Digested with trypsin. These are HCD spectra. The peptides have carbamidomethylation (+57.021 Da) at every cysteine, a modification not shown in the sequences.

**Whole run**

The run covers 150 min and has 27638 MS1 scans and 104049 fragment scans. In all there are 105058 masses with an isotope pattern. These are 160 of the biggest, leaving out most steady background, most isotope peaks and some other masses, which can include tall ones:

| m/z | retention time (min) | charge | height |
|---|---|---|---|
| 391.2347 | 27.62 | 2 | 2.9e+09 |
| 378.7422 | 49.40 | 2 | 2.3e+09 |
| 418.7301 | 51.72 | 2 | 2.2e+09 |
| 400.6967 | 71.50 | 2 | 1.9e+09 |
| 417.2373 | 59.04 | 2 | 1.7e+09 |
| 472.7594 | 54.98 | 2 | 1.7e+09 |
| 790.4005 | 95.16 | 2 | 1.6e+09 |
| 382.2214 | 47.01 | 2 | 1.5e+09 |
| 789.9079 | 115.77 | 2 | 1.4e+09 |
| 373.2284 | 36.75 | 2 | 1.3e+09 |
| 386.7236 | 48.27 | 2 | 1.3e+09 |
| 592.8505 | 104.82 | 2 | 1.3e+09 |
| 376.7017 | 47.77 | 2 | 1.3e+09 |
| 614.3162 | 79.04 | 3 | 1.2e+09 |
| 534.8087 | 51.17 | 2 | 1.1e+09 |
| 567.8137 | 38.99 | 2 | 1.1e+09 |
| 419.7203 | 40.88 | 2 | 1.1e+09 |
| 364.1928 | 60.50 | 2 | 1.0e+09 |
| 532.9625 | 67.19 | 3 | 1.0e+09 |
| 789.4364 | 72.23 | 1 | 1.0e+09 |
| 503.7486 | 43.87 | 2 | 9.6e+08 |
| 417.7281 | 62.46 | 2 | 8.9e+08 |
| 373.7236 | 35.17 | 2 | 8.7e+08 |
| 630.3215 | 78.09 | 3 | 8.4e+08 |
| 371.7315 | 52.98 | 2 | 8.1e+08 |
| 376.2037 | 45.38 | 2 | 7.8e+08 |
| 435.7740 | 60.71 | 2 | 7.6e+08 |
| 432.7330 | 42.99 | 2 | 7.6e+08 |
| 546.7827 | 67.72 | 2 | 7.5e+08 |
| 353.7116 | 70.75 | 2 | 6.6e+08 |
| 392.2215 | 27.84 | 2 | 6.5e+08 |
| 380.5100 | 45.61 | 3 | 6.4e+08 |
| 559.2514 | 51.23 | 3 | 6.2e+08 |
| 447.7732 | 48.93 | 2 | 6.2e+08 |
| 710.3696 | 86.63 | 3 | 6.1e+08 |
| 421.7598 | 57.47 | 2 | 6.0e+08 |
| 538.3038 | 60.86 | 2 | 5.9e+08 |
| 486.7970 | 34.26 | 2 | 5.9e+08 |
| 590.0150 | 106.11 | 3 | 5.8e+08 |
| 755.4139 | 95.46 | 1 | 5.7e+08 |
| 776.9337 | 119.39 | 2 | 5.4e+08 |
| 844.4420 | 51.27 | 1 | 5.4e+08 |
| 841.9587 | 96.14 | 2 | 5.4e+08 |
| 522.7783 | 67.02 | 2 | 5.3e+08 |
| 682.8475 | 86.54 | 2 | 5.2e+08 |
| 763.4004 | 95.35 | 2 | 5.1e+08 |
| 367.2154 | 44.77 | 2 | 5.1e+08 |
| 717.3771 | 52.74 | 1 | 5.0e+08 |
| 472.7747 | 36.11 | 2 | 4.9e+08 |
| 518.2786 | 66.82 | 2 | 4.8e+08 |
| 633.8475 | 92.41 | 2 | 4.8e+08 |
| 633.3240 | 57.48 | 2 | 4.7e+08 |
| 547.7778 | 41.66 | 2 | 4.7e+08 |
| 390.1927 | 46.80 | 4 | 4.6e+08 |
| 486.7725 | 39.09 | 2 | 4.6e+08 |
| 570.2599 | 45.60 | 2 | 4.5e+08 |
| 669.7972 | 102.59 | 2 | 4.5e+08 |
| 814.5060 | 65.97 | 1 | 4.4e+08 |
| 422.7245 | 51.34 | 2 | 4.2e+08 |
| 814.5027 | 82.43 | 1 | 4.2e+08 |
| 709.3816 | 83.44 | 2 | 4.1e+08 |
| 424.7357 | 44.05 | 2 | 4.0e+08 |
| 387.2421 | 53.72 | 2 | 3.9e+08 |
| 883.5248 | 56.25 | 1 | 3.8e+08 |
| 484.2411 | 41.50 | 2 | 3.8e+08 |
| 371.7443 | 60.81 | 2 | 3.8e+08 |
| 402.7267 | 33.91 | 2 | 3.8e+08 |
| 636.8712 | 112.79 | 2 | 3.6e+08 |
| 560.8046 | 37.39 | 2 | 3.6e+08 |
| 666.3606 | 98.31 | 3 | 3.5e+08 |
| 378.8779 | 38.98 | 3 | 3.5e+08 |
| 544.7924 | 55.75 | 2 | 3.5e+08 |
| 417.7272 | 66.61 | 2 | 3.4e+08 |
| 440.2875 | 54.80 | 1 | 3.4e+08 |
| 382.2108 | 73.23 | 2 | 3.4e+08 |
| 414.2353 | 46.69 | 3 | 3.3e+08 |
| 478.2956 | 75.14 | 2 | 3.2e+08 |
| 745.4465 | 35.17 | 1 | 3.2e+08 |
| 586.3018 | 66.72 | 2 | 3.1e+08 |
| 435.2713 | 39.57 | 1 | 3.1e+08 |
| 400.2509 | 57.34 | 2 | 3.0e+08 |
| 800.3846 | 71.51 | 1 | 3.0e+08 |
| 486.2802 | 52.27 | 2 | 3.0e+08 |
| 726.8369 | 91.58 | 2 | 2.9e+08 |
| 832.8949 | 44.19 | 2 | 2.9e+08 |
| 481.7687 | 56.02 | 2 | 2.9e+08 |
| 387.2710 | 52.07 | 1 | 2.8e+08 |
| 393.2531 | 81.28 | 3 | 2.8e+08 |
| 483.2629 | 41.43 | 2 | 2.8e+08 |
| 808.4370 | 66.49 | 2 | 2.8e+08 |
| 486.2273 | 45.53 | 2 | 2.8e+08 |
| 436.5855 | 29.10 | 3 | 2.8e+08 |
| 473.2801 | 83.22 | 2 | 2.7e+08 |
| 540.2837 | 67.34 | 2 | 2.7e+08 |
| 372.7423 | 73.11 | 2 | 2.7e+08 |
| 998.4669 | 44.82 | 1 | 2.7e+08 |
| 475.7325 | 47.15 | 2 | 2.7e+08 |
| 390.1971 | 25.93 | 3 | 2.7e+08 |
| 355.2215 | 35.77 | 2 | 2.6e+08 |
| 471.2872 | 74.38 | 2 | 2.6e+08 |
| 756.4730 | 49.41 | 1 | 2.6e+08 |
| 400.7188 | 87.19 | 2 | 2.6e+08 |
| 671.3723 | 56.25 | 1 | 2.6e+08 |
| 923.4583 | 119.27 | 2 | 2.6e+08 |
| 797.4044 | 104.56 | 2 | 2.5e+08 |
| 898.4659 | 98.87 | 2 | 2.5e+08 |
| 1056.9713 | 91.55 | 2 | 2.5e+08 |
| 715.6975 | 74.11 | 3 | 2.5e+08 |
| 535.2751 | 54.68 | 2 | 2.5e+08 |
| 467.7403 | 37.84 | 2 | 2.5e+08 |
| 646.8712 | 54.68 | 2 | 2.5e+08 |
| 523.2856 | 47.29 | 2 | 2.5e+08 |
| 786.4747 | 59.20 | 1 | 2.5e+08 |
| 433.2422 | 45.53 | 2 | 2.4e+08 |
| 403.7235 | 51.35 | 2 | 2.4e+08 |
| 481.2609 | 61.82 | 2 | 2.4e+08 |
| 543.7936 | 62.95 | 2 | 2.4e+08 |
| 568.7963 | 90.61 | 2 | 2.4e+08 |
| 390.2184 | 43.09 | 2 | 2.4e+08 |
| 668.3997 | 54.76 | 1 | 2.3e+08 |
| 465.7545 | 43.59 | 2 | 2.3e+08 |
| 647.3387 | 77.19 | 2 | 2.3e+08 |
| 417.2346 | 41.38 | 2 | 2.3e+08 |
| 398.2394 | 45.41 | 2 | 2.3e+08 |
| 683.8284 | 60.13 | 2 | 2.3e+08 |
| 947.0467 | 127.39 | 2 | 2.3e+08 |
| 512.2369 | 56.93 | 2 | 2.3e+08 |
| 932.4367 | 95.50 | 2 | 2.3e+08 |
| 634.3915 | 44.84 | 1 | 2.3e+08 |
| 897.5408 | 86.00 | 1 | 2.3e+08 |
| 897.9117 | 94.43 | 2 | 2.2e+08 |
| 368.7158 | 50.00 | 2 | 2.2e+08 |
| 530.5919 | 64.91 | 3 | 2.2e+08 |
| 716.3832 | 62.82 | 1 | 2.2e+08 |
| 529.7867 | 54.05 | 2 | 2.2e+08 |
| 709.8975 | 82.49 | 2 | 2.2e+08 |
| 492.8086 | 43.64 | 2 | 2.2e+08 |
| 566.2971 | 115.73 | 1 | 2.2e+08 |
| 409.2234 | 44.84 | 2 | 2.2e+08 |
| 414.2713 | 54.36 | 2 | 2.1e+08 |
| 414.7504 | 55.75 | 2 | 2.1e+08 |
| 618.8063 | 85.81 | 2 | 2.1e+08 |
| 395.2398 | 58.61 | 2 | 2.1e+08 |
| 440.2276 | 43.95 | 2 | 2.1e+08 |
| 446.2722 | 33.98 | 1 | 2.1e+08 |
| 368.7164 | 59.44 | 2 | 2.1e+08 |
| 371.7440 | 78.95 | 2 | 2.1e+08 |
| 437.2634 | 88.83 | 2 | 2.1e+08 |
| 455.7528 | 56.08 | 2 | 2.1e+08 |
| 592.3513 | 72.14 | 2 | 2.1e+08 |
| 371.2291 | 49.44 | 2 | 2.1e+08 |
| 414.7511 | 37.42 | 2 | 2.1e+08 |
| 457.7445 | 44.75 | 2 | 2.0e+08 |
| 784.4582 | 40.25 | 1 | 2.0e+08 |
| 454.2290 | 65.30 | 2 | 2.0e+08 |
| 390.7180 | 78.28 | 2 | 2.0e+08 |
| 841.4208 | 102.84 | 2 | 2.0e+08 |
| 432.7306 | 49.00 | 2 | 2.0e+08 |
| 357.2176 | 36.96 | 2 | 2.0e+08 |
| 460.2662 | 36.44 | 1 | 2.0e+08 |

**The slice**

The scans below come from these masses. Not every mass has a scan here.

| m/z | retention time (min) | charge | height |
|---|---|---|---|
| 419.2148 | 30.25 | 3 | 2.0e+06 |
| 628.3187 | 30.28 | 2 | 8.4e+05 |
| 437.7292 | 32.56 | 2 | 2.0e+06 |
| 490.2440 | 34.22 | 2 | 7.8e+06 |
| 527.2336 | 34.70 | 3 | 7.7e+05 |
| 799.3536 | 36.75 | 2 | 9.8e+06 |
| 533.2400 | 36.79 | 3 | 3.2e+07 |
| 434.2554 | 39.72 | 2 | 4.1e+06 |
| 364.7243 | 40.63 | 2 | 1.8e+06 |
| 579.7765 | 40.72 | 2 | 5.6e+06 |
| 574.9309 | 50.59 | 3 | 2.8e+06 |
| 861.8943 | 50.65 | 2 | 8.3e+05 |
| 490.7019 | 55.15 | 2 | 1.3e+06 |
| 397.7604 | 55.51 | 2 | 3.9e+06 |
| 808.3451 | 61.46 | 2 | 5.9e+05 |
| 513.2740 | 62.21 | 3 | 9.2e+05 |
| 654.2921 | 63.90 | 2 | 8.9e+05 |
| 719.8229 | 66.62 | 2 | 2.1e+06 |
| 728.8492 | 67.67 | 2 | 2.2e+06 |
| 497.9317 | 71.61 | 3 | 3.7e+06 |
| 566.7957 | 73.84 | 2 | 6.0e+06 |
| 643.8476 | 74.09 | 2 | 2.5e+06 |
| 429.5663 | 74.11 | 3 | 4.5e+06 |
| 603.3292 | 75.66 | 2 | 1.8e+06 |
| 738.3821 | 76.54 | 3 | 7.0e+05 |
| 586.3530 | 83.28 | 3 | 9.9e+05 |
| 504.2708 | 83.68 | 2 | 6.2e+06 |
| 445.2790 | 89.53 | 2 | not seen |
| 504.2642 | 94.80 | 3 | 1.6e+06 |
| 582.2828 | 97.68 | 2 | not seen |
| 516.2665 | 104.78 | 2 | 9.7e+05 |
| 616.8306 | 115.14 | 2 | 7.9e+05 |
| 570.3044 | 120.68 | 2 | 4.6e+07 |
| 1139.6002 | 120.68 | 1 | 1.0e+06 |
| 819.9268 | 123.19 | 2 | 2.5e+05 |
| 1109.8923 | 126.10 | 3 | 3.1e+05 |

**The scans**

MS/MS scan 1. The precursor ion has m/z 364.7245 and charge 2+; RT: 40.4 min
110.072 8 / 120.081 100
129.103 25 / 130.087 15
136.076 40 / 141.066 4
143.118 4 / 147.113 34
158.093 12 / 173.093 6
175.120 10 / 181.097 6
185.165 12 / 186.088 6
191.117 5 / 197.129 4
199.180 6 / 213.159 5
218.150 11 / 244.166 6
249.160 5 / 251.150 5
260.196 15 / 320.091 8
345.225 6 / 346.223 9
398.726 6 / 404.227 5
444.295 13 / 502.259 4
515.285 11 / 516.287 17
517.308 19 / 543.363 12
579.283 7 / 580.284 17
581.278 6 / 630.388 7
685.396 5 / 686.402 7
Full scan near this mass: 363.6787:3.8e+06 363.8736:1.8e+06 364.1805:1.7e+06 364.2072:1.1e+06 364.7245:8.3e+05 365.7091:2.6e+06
Match: NAVVLGR
ID confidence: possible
Alternative assignments: none close
Fragment matches:
175.12 → y1
345.23 → y3
444.30 → y4
543.36 → y5
186.09 → b2
158.09 → a2

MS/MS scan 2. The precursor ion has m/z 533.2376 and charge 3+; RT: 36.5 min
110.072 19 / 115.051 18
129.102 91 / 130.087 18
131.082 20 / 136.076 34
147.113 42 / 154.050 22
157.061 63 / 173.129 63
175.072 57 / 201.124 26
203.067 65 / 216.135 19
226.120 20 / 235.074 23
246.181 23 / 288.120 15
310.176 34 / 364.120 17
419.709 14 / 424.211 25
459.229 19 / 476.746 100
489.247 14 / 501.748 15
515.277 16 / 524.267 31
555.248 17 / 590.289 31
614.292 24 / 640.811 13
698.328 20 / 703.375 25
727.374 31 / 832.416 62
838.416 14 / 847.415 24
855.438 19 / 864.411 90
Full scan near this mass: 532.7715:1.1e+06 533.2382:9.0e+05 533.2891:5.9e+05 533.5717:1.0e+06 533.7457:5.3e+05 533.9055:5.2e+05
Match: SDDSNSKPNVDEYK
ID confidence: probable
Alternative assignments: none close
Fragment matches:
147.11 → y1
310.18 → y2
864.41 → y7
640.81 → y11++
698.33 → y12++
203.07 → b2
129.10 → y1-H2O
130.09 → y1-NH3
175.07 → a2
136.08 → immonium Y
Likely co-fragmented peptide: SM[Oxidation]ELTANER (2+), giving b2 235.07, b3 364.12, y5 590.29, y6 703.38, y7 832.42

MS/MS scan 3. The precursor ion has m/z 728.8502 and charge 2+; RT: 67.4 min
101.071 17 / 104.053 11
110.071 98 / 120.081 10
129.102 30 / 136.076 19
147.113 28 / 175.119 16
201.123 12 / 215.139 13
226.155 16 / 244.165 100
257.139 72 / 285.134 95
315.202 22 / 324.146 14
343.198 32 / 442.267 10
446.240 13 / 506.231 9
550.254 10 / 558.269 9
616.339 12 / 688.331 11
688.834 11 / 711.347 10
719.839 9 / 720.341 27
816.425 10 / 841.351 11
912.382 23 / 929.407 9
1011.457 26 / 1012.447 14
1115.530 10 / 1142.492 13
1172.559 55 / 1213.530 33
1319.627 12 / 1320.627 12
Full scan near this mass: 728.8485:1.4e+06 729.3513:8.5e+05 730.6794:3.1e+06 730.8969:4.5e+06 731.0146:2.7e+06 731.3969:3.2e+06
Match: HFGPSDAEAVMAPK
ID confidence: confident
Alternative assignments: none close
Fragment matches:
147.11 → y1
244.17 → y2
315.20 → y3
446.24 → y4
816.43 → y8
1115.53 → y11
558.27 → y11++
1172.56 → y12
1319.63 → y13
285.13 → b2
841.35 → b8
912.38 → b9
1011.46 → b10
506.23 → b10++
1142.49 → b11
1213.53 → b12
129.10 → y1-H2O
226.16 → y2-H2O
324.15 → b3-H2O
257.14 → a2
719.84 → prec-H2O++
720.34 → prec-NH3++
104.05 → immonium M
110.07 → immonium H
120.08 → immonium F
1320.63 → y13 iso1

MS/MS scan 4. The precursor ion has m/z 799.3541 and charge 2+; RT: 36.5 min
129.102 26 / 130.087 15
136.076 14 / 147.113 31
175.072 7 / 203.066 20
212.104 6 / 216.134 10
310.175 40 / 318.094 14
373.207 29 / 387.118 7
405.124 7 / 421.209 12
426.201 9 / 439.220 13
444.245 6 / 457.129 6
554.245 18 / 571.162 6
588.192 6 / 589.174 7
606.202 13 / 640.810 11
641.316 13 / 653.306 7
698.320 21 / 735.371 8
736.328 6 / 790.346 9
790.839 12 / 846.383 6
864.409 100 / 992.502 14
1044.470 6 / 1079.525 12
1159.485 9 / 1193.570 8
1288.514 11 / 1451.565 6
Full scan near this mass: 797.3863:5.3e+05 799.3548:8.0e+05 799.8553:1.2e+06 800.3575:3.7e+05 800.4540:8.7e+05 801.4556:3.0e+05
Same neutral mass as scan 2, in a different charge state and at about the same time. The peaks in common include scan 2's b2, y1, y2, y7, y11++ and y12++.
Match: SDDSNSKPNVDEYK
ID confidence: confident
Alternative assignments: none close
Fragment matches:
147.11 → y1
310.18 → y2
439.22 → y3
554.25 → y4
653.31 → y5
864.41 → y7
992.50 → y8
1079.53 → y9
1193.57 → y10
640.81 → y11++
698.32 → y12++
203.07 → b2
318.09 → b3
405.12 → b4
606.20 → b6
1044.47 → b10
1159.49 → b11
1288.51 → b12
1451.57 → b13
129.10 → y1-H2O
130.09 → y1-NH3
421.21 → y3-H2O
846.38 → y7-H2O
387.12 → b4-H2O
588.19 → b6-H2O
589.17 → b6-NH3
175.07 → a2
790.35 → prec-H2O++
790.84 → prec-NH3++
212.10 → int. PN
216.13 → int. SK
426.20 → int. PNVD
136.08 → immonium Y
641.32 → y11++ iso1

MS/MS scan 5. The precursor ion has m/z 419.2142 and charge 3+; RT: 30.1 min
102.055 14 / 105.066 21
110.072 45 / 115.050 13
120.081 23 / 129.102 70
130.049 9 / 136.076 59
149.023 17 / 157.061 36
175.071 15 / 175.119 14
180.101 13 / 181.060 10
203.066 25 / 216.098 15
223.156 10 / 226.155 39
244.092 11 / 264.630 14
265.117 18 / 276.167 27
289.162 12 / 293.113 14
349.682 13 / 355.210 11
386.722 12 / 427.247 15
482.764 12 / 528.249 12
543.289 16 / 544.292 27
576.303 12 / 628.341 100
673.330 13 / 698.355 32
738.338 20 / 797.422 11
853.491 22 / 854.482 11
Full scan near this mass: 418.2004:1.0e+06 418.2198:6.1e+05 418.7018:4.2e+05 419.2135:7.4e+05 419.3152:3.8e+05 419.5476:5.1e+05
Match: SDAEPKPIENR
ID confidence: confident
Alternative assignments: none close
Fragment matches:
175.12 → y1
289.16 → y2
628.34 → y5
853.49 → y7
427.25 → y7++
203.07 → b2
482.76 → y8-H2O++
175.07 → a2
102.06 → immonium E

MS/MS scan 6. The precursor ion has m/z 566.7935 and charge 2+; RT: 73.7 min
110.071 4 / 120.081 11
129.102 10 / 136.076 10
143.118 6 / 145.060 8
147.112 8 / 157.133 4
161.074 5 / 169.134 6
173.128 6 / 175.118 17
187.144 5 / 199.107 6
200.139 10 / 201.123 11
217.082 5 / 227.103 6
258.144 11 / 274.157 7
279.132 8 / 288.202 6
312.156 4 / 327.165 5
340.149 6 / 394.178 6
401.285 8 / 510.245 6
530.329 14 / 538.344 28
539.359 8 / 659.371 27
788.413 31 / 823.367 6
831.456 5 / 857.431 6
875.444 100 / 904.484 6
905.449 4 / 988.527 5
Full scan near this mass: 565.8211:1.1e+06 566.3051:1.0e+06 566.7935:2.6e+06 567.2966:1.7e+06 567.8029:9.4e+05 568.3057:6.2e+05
Match: SGLSEEELLR
ID confidence: confident
Alternative assignments: none close
Fragment matches:
175.12 → y1
288.20 → y2
401.29 → y3
530.33 → y4
659.37 → y5
788.41 → y6
875.44 → y7
988.53 → y8
145.06 → b2
258.14 → b3
857.43 → y7-H2O
327.17 → b4-H2O
173.13 → int. LS-CO
201.12 → int. LS
217.08 → int. SE

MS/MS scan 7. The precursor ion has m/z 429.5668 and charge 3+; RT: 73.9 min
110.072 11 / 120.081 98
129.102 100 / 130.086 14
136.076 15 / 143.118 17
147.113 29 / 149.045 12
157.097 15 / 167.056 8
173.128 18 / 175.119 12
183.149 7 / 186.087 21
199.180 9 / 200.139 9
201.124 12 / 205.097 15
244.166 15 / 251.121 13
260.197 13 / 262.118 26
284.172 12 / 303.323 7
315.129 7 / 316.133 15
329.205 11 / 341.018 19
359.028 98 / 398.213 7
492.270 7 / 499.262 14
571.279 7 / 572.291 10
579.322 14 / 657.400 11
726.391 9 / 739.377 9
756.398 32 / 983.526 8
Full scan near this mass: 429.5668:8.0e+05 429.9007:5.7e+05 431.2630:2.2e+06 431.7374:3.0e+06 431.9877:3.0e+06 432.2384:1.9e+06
Match: GVFGGLGSLTNHK
ID confidence: confident
Alternative assignments: none close
Fragment matches:
147.11 → y1
284.17 → y2
398.21 → y3
499.26 → y4
756.40 → y7
983.53 → y10
492.27 → y10++
157.10 → b2
130.09 → y1-NH3
739.38 → y7-NH3
129.10 → a2
173.13 → int. SL-CO
201.12 → int. SL
205.10 → int. FG
262.12 → int. FGG
110.07 → immonium H
120.08 → immonium F

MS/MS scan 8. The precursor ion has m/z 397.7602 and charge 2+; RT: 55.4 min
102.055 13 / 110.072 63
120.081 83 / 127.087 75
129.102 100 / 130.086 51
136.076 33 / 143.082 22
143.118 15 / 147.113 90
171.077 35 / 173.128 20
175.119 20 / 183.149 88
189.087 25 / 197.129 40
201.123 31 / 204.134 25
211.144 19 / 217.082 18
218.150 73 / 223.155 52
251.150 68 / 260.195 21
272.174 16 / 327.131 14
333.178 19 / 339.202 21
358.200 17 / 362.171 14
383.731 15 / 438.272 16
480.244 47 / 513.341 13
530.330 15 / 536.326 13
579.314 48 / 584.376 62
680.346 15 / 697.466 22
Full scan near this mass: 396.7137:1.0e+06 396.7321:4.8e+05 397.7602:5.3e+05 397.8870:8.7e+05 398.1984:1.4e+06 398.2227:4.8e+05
Match: PIAGPLVK
ID confidence: confident
Alternative assignments: none close
Fragment matches:
147.11 → y1
513.34 → y5
584.38 → y6
697.47 → y7
211.14 → b2
339.20 → b4
129.10 → y1-H2O
130.09 → y1-NH3
183.15 → a2

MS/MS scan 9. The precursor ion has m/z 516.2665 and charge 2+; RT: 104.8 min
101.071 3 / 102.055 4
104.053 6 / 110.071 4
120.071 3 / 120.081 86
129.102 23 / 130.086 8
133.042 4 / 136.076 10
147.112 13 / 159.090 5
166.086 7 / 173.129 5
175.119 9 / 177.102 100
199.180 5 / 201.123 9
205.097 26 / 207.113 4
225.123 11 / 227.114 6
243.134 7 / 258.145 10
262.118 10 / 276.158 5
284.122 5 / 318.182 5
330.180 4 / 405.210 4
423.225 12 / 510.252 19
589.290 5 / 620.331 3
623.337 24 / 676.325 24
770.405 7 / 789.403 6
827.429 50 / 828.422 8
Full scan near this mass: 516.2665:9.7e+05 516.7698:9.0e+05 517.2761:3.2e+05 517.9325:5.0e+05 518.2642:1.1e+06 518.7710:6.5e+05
Match: GFGFLSFEK
ID confidence: confident
Alternative assignments: none close
Fragment matches:
147.11 → y1
276.16 → y2
423.23 → y3
510.25 → y4
623.34 → y5
770.41 → y6
827.43 → y7
205.10 → b2
262.12 → b3
129.10 → y1-H2O
130.09 → y1-NH3
258.15 → y2-H2O
405.21 → y3-H2O
177.10 → a2
173.13 → int. LS-CO
201.12 → int. LS
318.18 → int. GFL
102.06 → immonium E
120.08 → immonium F

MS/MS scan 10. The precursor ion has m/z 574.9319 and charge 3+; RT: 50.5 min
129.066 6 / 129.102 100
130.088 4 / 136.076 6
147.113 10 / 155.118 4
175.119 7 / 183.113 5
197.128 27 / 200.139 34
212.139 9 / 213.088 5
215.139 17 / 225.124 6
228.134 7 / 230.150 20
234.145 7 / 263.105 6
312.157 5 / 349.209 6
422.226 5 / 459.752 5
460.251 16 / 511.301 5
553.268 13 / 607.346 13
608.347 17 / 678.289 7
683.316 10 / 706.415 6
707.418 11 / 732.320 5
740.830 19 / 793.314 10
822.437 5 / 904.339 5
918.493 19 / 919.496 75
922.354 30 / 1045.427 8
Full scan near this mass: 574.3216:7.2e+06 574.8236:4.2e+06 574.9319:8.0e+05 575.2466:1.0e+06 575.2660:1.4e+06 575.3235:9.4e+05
Match: EIDGRPINCDMSTSK
ID confidence: probable
Alternative assignments: none close
Fragment matches:
147.11 → y1
234.15 → y2
422.23 → y4
553.27 → y5
683.32 → y12++
740.83 → y13++
129.10 → y1-H2O
130.09 → y1-NH3
732.32 → y13-NH3++
225.12 → b2-H2O
215.14 → a2

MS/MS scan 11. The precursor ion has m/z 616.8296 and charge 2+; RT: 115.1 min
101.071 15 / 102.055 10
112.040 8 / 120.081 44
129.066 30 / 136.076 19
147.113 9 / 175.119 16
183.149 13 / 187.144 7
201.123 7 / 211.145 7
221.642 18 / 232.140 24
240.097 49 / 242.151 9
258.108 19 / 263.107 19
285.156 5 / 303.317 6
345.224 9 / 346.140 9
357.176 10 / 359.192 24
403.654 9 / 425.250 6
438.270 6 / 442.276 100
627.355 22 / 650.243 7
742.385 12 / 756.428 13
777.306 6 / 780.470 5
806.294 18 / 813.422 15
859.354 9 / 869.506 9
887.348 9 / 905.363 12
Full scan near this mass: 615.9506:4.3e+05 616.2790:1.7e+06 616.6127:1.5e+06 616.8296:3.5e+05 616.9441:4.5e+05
Match: DTFLGNLLPDK
ID confidence: probable
Alternative assignments: none close
Fragment matches:
147.11 → y1
359.19 → y3
756.43 → y7
869.51 → y8
346.14 → b3-H2O
120.08 → immonium F

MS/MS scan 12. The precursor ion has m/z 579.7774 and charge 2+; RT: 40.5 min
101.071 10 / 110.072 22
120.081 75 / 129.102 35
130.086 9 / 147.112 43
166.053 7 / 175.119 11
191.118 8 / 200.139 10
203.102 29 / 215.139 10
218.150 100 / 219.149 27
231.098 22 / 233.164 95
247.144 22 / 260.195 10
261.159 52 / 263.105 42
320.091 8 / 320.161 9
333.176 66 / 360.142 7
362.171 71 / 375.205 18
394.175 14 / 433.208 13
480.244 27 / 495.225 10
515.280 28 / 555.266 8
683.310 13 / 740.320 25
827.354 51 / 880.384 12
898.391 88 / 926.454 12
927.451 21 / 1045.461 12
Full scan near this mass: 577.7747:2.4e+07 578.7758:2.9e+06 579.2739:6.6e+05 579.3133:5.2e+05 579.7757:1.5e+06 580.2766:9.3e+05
Match: LFASGSTTCSK
ID confidence: confident
Alternative assignments: none close
Fragment matches:
147.11 → y1
394.18 → y3
495.23 → y4
740.32 → y7
827.35 → y8
898.39 → y9
1045.46 → y10
261.16 → b2
129.10 → y1-H2O
130.09 → y1-NH3
880.38 → y9-H2O
233.16 → a2
203.10 → int. TT
120.08 → immonium F

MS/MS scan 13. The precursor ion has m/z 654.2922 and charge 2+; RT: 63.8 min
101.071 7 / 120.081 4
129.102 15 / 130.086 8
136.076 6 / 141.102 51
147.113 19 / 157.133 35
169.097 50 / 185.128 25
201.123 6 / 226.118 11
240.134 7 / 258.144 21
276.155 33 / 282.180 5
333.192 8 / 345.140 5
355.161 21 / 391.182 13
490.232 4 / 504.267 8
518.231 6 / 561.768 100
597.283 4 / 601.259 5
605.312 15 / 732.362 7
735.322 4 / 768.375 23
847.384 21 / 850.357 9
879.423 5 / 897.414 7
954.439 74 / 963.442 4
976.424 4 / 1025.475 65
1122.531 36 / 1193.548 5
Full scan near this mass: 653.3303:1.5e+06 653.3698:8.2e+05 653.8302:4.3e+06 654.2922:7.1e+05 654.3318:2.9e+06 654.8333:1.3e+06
Match: TDQLDGETDWK
ID confidence: probable
Alternative assignments: none close
Fragment matches:
147.11 → y1
333.19 → y2
850.36 → y7
963.44 → y8
345.14 → b3
129.10 → y1-H2O
130.09 → y1-NH3
101.07 → immonium Q

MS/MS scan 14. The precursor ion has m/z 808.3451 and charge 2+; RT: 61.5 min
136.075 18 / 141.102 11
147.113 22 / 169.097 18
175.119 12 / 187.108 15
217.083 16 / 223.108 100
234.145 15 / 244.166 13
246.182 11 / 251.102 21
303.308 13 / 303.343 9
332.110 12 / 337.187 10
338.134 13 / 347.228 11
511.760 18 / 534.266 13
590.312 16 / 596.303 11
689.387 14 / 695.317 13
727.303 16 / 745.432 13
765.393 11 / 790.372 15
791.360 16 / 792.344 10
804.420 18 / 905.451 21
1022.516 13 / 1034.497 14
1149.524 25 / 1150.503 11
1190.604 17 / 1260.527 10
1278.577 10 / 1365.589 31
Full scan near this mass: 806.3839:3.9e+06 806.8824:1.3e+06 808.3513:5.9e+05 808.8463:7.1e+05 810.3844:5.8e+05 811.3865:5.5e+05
Match: SYSEDETDVNELSK
ID confidence: probable
Alternative assignments: none close
Fragment matches:
147.11 → y1
234.15 → y2
347.23 → y3
590.31 → y5
689.39 → y6
905.45 → y8
1034.50 → y9
1149.52 → y10
1278.58 → y11
1365.59 → y12
251.10 → b2
338.13 → b3
223.11 → a2
217.08 → int. SE
332.11 → int. SED
136.08 → immonium Y

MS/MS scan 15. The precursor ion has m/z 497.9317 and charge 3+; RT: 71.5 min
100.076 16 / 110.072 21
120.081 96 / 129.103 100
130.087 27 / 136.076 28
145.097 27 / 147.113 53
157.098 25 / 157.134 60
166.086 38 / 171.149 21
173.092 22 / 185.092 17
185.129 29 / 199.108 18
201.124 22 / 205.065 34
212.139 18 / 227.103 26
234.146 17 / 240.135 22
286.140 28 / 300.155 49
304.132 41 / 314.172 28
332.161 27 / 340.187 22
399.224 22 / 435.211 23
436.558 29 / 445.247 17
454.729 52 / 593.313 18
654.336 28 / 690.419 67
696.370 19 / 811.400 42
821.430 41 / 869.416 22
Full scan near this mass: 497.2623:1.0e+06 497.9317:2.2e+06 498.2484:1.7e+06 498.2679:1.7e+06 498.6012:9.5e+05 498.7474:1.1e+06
Match: ALPELVHDNDLGAK
ID confidence: possible
Alternative assignments: none close
Fragment matches:
147.11 → y1
869.42 → y8
435.21 → y8++
654.34 → y12++
436.56 → y12+++
185.13 → b2
129.10 → y1-H2O
130.09 → y1-NH3
201.12 → y2-NH3
157.13 → a2
286.14 → int. DLG
340.19 → int. LPE
110.07 → immonium H

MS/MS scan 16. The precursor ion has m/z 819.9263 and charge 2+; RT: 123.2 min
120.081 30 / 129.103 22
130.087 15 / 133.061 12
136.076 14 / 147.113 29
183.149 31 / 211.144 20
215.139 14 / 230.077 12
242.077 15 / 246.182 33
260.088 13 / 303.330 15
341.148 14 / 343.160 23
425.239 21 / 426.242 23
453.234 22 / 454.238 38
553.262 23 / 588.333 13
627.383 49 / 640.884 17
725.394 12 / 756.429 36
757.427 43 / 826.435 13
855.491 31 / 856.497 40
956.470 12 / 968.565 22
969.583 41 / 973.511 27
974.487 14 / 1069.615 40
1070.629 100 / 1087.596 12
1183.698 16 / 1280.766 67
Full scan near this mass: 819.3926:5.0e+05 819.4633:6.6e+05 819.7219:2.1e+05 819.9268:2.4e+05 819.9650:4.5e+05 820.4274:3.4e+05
Match: [Gln->pyro-Glu]-QVINDLFTHLNDVK
ID confidence: confident
Alternative assignments: none close
Fragment matches:
147.11 → y1
246.18 → y2
588.33 → y5
725.39 → y6
826.44 → y7
973.51 → y8
553.26 → b5
129.10 → y1-H2O
130.09 → y1-NH3
120.08 → immonium F

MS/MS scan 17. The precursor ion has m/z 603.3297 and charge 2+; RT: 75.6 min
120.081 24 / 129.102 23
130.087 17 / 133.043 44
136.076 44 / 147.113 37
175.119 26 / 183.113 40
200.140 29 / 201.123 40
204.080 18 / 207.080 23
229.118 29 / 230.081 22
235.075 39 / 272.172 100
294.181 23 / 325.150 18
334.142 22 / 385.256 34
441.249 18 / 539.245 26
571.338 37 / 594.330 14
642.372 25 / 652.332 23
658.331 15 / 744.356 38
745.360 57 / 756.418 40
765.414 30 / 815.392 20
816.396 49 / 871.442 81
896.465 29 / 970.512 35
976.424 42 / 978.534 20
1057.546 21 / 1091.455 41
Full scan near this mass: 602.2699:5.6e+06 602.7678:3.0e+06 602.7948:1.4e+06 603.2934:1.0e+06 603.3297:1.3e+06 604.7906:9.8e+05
Match: QVNVLIGGYDK
ID confidence: confident
Alternative assignments: none close
Fragment matches:
147.11 → y1
539.25 → y5
652.33 → y6
765.41 → y7
978.53 → y9
441.25 → b4
129.10 → y1-H2O
130.09 → y1-NH3
325.15 → b3-NH3
200.14 → a2
594.33 → prec-H2O++
136.08 → immonium Y

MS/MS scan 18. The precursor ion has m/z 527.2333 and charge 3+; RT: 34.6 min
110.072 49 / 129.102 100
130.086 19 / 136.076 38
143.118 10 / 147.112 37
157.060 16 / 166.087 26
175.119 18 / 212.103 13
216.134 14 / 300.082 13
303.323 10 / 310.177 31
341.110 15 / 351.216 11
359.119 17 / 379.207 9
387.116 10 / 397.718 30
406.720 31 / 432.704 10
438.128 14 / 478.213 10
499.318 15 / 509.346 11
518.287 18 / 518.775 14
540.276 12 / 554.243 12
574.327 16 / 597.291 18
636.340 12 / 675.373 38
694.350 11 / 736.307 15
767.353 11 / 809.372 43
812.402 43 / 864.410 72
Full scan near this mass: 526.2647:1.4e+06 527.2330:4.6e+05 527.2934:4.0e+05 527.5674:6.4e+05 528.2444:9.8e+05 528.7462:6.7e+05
Match: SD[Dehydrated]DSNSKPNVDEYK
ID confidence: unlikely
Alternative assignments: SDD[Dehydrated]SNSKPNVDEYK [unlikely]; S[Dehydrated]DDSNSKPNVDEYK [unlikely]; SDDS[Dehydrated]NSKPNVDEYK [unlikely]
Positional isomers that this scan does not fully resolve.
Fragment matches for the leading candidate:
147.11 → y1
310.18 → y2
554.24 → y4
767.35 → y6
864.41 → y7
432.70 → y7++
540.28 → y9++
597.29 → y10++
300.08 → b3
387.12 → b4
129.10 → y1-H2O
130.09 → y1-NH3
157.06 → a2
359.12 → a4
136.08 → immonium Y

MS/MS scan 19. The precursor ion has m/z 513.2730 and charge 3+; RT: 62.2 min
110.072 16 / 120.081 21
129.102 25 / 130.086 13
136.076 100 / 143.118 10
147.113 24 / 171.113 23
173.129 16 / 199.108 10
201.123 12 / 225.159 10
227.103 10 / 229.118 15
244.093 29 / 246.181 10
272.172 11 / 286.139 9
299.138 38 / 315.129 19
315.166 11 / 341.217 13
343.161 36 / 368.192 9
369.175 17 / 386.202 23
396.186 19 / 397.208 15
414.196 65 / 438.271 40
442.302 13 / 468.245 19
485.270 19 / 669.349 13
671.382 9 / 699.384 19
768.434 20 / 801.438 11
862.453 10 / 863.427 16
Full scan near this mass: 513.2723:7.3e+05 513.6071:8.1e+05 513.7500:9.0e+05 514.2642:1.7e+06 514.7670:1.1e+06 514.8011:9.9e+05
Match: LSPSTHNMEVPVVK
ID confidence: probable
Alternative assignments: none close
Fragment matches:
147.11 → y1
246.18 → y2
173.13 → y3++
442.30 → y4
669.35 → y12++
201.12 → b2
129.10 → y1-H2O
130.09 → y1-NH3
468.25 → b5-H2O
110.07 → immonium H

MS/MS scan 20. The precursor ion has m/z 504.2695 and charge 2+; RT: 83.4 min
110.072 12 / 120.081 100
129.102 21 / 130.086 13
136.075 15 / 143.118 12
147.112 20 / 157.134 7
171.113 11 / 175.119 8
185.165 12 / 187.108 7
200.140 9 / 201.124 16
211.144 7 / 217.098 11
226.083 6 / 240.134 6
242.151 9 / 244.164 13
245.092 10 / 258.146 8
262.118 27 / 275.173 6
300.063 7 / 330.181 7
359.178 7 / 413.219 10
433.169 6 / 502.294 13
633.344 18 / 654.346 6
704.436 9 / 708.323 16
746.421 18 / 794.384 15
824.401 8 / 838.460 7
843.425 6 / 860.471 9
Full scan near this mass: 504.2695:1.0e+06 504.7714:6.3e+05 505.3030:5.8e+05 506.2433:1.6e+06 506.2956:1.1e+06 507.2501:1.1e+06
Match: FNLMNLQK
ID confidence: confident
Alternative assignments: none close
Fragment matches:
147.11 → y1
275.17 → y2
502.29 → y4
633.34 → y5
746.42 → y6
860.47 → y7
262.12 → b2
129.10 → y1-H2O
130.09 → y1-NH3
258.15 → y2-NH3
245.09 → b2-NH3
843.43 → b7-H2O
242.15 → int. LQ
120.08 → immonium F

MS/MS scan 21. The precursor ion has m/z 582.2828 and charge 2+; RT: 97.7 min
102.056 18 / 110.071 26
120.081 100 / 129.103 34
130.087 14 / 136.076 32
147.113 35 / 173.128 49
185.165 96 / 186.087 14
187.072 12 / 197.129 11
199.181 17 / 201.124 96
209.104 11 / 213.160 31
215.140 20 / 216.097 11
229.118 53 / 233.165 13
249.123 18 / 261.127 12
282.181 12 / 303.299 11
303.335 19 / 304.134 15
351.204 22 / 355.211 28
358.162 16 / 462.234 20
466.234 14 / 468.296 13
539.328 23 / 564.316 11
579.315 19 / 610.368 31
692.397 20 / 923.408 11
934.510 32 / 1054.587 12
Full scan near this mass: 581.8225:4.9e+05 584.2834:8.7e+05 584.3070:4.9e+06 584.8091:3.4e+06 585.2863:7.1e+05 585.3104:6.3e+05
Match: no reliable match

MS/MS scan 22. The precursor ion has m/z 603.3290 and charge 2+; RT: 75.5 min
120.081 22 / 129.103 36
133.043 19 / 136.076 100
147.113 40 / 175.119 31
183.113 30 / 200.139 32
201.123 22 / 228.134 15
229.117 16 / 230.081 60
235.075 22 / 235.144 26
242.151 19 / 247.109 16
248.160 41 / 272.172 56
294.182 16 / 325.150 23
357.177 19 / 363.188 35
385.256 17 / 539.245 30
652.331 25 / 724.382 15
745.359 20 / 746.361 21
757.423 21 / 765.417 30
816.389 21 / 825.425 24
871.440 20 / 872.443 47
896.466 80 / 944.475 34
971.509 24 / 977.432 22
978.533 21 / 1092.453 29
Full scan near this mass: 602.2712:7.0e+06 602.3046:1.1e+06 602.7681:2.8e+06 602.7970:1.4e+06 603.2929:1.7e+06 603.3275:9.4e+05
The same precursor as scan 17 and at about the same time. Shared peaks include scan 17's y1, y5, y6, y7 and y9.
Match: QVNVLIGGYDK
ID confidence: confident
Alternative assignments: none close
Fragment matches:
147.11 → y1
539.25 → y5
652.33 → y6
765.42 → y7
978.53 → y9
228.13 → b2
129.10 → y1-H2O
325.15 → b3-NH3
200.14 → a2
136.08 → immonium Y

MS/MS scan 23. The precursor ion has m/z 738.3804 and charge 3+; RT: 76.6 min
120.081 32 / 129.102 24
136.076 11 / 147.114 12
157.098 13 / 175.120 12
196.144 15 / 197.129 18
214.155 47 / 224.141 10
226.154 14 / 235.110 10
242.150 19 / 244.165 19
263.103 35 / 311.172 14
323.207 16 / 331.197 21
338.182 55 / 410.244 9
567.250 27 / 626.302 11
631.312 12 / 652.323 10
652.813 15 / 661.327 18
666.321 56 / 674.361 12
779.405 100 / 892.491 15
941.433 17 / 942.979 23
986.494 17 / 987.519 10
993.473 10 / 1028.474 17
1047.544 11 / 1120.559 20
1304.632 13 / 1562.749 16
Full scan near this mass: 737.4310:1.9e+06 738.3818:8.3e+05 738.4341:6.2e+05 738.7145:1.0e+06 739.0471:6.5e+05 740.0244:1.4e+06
Match: SHIQQLRVEEDVASDLVM[Oxidation]K
ID confidence: unlikely
Alternative assignments: QLQKMVHDIKNNEGGIM[Oxidation]NK [unlikely]
More than one peptide fits the precursor and some of the fragments.
Fragment matches for the leading candidate:
147.11 → y1
311.17 → y5++
779.41 → y7
993.47 → y9
626.30 → y11++
338.18 → b3
129.10 → y1-H2O
986.49 → y17-NH3++

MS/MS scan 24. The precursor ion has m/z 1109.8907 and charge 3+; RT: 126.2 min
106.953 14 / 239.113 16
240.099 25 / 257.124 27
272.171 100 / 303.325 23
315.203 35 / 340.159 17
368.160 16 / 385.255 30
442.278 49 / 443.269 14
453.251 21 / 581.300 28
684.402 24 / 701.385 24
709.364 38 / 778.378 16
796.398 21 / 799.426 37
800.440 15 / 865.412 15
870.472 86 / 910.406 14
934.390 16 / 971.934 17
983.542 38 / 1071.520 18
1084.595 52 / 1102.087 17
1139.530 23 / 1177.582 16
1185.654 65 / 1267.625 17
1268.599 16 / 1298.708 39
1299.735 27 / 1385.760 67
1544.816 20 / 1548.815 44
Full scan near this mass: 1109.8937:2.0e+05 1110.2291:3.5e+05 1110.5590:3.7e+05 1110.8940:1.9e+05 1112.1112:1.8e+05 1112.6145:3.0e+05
Match: NPQLQQSSQQQQQQQYSLTTLADELGLPR
ID confidence: confident
Alternative assignments: none close
Fragment matches:
272.17 → y2
385.26 → y3
442.28 → y4
684.40 → y6
799.43 → y7
870.47 → y8
983.54 → y9
1084.60 → y10
1185.65 → y11
1298.71 → y12
1385.76 → y13
1548.82 → y14
340.16 → b3
453.25 → b4
581.30 → b5
709.36 → b6
796.40 → b7
1139.53 → b10
1267.63 → b11
778.38 → b7-H2O
865.41 → b8-H2O
257.12 → int. QQ

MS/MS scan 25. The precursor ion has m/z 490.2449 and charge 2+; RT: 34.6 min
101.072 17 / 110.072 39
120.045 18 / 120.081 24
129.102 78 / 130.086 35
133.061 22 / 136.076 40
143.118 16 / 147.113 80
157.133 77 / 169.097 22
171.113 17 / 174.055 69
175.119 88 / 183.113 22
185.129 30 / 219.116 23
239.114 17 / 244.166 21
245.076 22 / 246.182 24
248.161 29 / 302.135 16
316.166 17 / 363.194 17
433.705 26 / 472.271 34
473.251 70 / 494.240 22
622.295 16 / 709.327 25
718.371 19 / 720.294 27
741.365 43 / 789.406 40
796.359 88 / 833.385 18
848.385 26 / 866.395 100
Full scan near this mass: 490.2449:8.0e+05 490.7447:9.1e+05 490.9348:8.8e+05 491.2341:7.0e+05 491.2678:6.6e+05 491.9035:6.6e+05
Match: unassigned

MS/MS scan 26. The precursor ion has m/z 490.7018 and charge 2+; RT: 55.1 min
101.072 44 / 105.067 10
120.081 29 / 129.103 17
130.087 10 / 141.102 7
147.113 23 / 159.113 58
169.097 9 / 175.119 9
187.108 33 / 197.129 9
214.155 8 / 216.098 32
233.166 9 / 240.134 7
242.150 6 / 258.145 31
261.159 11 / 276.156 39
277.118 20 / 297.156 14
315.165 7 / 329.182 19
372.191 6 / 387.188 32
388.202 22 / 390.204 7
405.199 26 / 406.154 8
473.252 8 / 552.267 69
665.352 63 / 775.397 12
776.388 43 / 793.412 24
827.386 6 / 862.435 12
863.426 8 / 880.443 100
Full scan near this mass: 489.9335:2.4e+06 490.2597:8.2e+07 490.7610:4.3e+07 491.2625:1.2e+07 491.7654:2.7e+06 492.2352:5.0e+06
Match: no confident match

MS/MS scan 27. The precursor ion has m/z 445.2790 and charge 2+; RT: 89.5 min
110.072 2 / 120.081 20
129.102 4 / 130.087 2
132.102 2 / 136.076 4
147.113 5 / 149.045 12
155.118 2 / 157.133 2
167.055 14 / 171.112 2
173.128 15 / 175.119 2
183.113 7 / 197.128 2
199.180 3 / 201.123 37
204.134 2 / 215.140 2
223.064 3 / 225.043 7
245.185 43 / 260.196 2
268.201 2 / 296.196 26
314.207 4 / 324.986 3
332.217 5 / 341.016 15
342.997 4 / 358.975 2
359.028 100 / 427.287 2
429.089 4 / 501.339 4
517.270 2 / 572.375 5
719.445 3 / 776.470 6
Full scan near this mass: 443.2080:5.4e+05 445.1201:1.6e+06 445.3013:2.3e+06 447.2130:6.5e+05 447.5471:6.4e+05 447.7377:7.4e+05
Match: LGFAGALLK
ID confidence: probable
Alternative assignments: none close
Fragment matches:
147.11 → y1
260.20 → y2
501.34 → y5
572.38 → y6
719.45 → y7
776.47 → y8
171.11 → b2
517.27 → b6
129.10 → y1-H2O
130.09 → y1-NH3
427.29 → y4-NH3
120.08 → immonium F

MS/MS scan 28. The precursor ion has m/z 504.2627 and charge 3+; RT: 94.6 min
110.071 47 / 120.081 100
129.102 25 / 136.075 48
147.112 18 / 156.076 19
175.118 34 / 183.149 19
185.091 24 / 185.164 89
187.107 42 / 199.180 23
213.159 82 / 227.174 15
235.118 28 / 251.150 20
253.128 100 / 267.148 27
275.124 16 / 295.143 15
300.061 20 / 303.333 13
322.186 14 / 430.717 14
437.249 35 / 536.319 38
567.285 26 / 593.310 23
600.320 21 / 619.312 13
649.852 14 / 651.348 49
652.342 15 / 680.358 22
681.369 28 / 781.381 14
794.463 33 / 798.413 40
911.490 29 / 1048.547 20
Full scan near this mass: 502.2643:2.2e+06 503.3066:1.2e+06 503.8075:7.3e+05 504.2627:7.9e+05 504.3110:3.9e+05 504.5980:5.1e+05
Match: DPIHHLFDVYVR
ID confidence: confident
Alternative assignments: none close
Fragment matches:
175.12 → y1
437.25 → y3
536.32 → y4
651.35 → y5
798.41 → y6
911.49 → y7
1048.55 → y8
593.31 → y9++
649.85 → y10++
430.72 → b7++
619.31 → b10++
781.38 → y6-NH3
185.09 → a2
251.15 → int. IH
275.12 → int. HH
110.07 → immonium H
120.08 → immonium F
136.08 → immonium Y

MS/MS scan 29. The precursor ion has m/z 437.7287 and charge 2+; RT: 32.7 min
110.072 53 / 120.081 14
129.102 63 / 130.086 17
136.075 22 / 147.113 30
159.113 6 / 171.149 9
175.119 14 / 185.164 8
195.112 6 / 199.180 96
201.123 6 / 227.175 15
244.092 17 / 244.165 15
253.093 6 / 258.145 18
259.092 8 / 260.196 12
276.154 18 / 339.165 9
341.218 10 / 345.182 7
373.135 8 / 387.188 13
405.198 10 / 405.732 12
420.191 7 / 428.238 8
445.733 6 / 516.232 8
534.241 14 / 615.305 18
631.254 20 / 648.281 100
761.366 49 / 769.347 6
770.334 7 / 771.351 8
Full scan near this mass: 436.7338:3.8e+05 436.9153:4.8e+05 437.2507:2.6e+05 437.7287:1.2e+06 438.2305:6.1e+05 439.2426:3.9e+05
Match: LLNEEEK
ID confidence: confident
Alternative assignments: none close
Fragment matches:
147.11 → y1
276.15 → y2
405.20 → y3
534.24 → y4
648.28 → y5
761.37 → y6
227.18 → b2
341.22 → b3
129.10 → y1-H2O
130.09 → y1-NH3
258.15 → y2-H2O
387.19 → y3-H2O
516.23 → y4-H2O
631.25 → y5-NH3
199.18 → a2
244.09 → int. NE
259.09 → int. EE
373.14 → int. NEE

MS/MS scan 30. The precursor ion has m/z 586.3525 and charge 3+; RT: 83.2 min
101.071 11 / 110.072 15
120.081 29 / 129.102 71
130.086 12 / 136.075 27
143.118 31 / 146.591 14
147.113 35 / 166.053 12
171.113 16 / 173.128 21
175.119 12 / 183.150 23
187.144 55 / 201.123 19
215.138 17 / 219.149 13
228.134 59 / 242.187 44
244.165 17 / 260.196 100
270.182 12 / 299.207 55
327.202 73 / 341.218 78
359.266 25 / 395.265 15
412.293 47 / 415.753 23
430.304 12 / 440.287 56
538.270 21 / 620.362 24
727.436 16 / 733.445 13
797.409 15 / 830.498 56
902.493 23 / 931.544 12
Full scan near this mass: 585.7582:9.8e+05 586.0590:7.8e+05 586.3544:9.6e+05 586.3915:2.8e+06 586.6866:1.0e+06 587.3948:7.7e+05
Match: LKPTSSIVTPLSSSLVK
ID confidence: confident
Alternative assignments: none close
Fragment matches:
147.11 → y1
359.27 → y3
620.36 → y6
733.45 → y7
830.50 → y8
415.75 → y8++
931.54 → y9
242.19 → b2
440.29 → b4
727.44 → b7
129.10 → y1-H2O
130.09 → y1-NH3
215.14 → y4-NH3++
412.29 → a4
327.20 → int. KPT

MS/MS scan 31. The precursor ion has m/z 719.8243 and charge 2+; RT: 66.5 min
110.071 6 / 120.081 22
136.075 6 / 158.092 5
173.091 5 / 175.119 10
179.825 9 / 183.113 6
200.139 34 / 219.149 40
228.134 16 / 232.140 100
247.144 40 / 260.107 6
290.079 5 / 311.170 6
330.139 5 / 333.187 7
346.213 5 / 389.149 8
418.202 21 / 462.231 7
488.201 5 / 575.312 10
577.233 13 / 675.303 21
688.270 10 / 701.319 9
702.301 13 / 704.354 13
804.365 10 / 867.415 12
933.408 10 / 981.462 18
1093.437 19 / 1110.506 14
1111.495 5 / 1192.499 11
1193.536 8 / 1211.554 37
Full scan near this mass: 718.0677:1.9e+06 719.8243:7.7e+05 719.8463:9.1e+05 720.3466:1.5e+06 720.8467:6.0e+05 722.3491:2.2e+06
Match: VFVCEVQGGHSGY
ID confidence: probable
Alternative assignments: none close
Fragment matches:
577.23 → y6
804.37 → y8
933.41 → y9
1093.44 → y10
1192.50 → y11
247.14 → b2
346.21 → b3
688.27 → y7-NH3
219.15 → a2
389.15 → int. VCE
110.07 → immonium H
120.08 → immonium F
136.08 → immonium Y

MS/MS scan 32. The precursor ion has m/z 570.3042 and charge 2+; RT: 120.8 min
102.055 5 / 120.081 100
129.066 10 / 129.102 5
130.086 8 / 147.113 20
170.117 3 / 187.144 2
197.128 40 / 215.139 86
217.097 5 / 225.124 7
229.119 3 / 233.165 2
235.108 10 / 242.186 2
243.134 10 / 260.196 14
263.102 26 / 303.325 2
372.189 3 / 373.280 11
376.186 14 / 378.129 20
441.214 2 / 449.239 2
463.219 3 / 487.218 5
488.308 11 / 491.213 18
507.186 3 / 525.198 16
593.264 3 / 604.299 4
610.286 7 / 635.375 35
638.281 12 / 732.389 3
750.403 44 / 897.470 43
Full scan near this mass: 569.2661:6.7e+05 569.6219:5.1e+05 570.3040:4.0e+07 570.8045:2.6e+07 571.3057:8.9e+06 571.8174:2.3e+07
Match: EIFDFDLIK
ID confidence: confident
Alternative assignments: none close
Fragment matches:
147.11 → y1
260.20 → y2
373.28 → y3
488.31 → y4
635.38 → y5
750.40 → y6
897.47 → y7
449.24 → y7++
243.13 → b2
129.10 → y1-H2O
130.09 → y1-NH3
242.19 → y2-H2O
732.39 → y6-H2O
225.12 → b2-H2O
372.19 → b3-H2O
487.22 → b4-H2O
102.06 → a1
215.14 → a2
229.12 → int. DL
235.11 → int. FD-CO
263.10 → int. FD
376.19 → int. IFD
378.13 → int. DFD
491.21 → int. DFDL
525.20 → int. FDFD
120.08 → immonium F

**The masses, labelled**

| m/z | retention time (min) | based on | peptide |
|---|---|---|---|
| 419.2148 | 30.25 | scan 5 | SDAEPKPIENR |
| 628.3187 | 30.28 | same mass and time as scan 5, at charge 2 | SDAEPKPIENR |
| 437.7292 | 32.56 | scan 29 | LLNEEEK |
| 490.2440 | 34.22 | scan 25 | not assigned |
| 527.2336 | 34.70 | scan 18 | SD[Dehydrated]DSNSKPNVDEYK (site uncertain) |
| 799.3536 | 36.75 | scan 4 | SDDSNSKPNVDEYK |
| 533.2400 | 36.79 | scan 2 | SDDSNSKPNVDEYK |
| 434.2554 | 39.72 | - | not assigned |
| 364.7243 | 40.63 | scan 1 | NAVVLGR (uncertain) |
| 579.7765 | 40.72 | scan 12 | LFASGSTTCSK |
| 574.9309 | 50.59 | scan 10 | EIDGRPINCDMSTSK |
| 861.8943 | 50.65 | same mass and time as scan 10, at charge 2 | EIDGRPINCDMSTSK |
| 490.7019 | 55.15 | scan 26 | not assigned |
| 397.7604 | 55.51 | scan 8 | PIAGPLVK |
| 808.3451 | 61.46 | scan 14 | SYSEDETDVNELSK |
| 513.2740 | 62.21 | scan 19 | LSPSTHNMEVPVVK |
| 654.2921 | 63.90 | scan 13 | TDQLDGETDWK |
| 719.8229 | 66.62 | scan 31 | VFVCEVQGGHSGY |
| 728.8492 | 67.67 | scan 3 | HFGPSDAEAVMAPK |
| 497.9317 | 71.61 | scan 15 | ALPELVHDNDLGAK (uncertain) |
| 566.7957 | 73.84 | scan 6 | SGLSEEELLR |
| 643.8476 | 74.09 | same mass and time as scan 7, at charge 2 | GVFGGLGSLTNHK |
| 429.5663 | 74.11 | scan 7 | GVFGGLGSLTNHK |
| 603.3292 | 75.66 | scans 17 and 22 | QVNVLIGGYDK |
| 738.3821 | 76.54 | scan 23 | SHIQQLRVEEDVASDLVM[Oxidation]K (only a guess) |
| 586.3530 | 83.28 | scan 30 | LKPTSSIVTPLSSSLVK |
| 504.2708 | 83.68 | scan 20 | FNLMNLQK |
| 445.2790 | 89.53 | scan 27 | LGFAGALLK |
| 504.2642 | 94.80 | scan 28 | DPIHHLFDVYVR |
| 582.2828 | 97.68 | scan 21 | not assigned |
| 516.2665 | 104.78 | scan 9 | GFGFLSFEK |
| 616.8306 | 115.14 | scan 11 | DTFLGNLLPDK |
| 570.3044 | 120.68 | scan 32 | EIFDFDLIK |
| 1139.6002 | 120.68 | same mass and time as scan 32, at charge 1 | EIFDFDLIK |
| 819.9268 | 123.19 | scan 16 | [Gln->pyro-Glu]-QVINDLFTHLNDVK |
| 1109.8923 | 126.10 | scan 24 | NPQLQQSSQQQQQQQYSLTTLADELGLPR |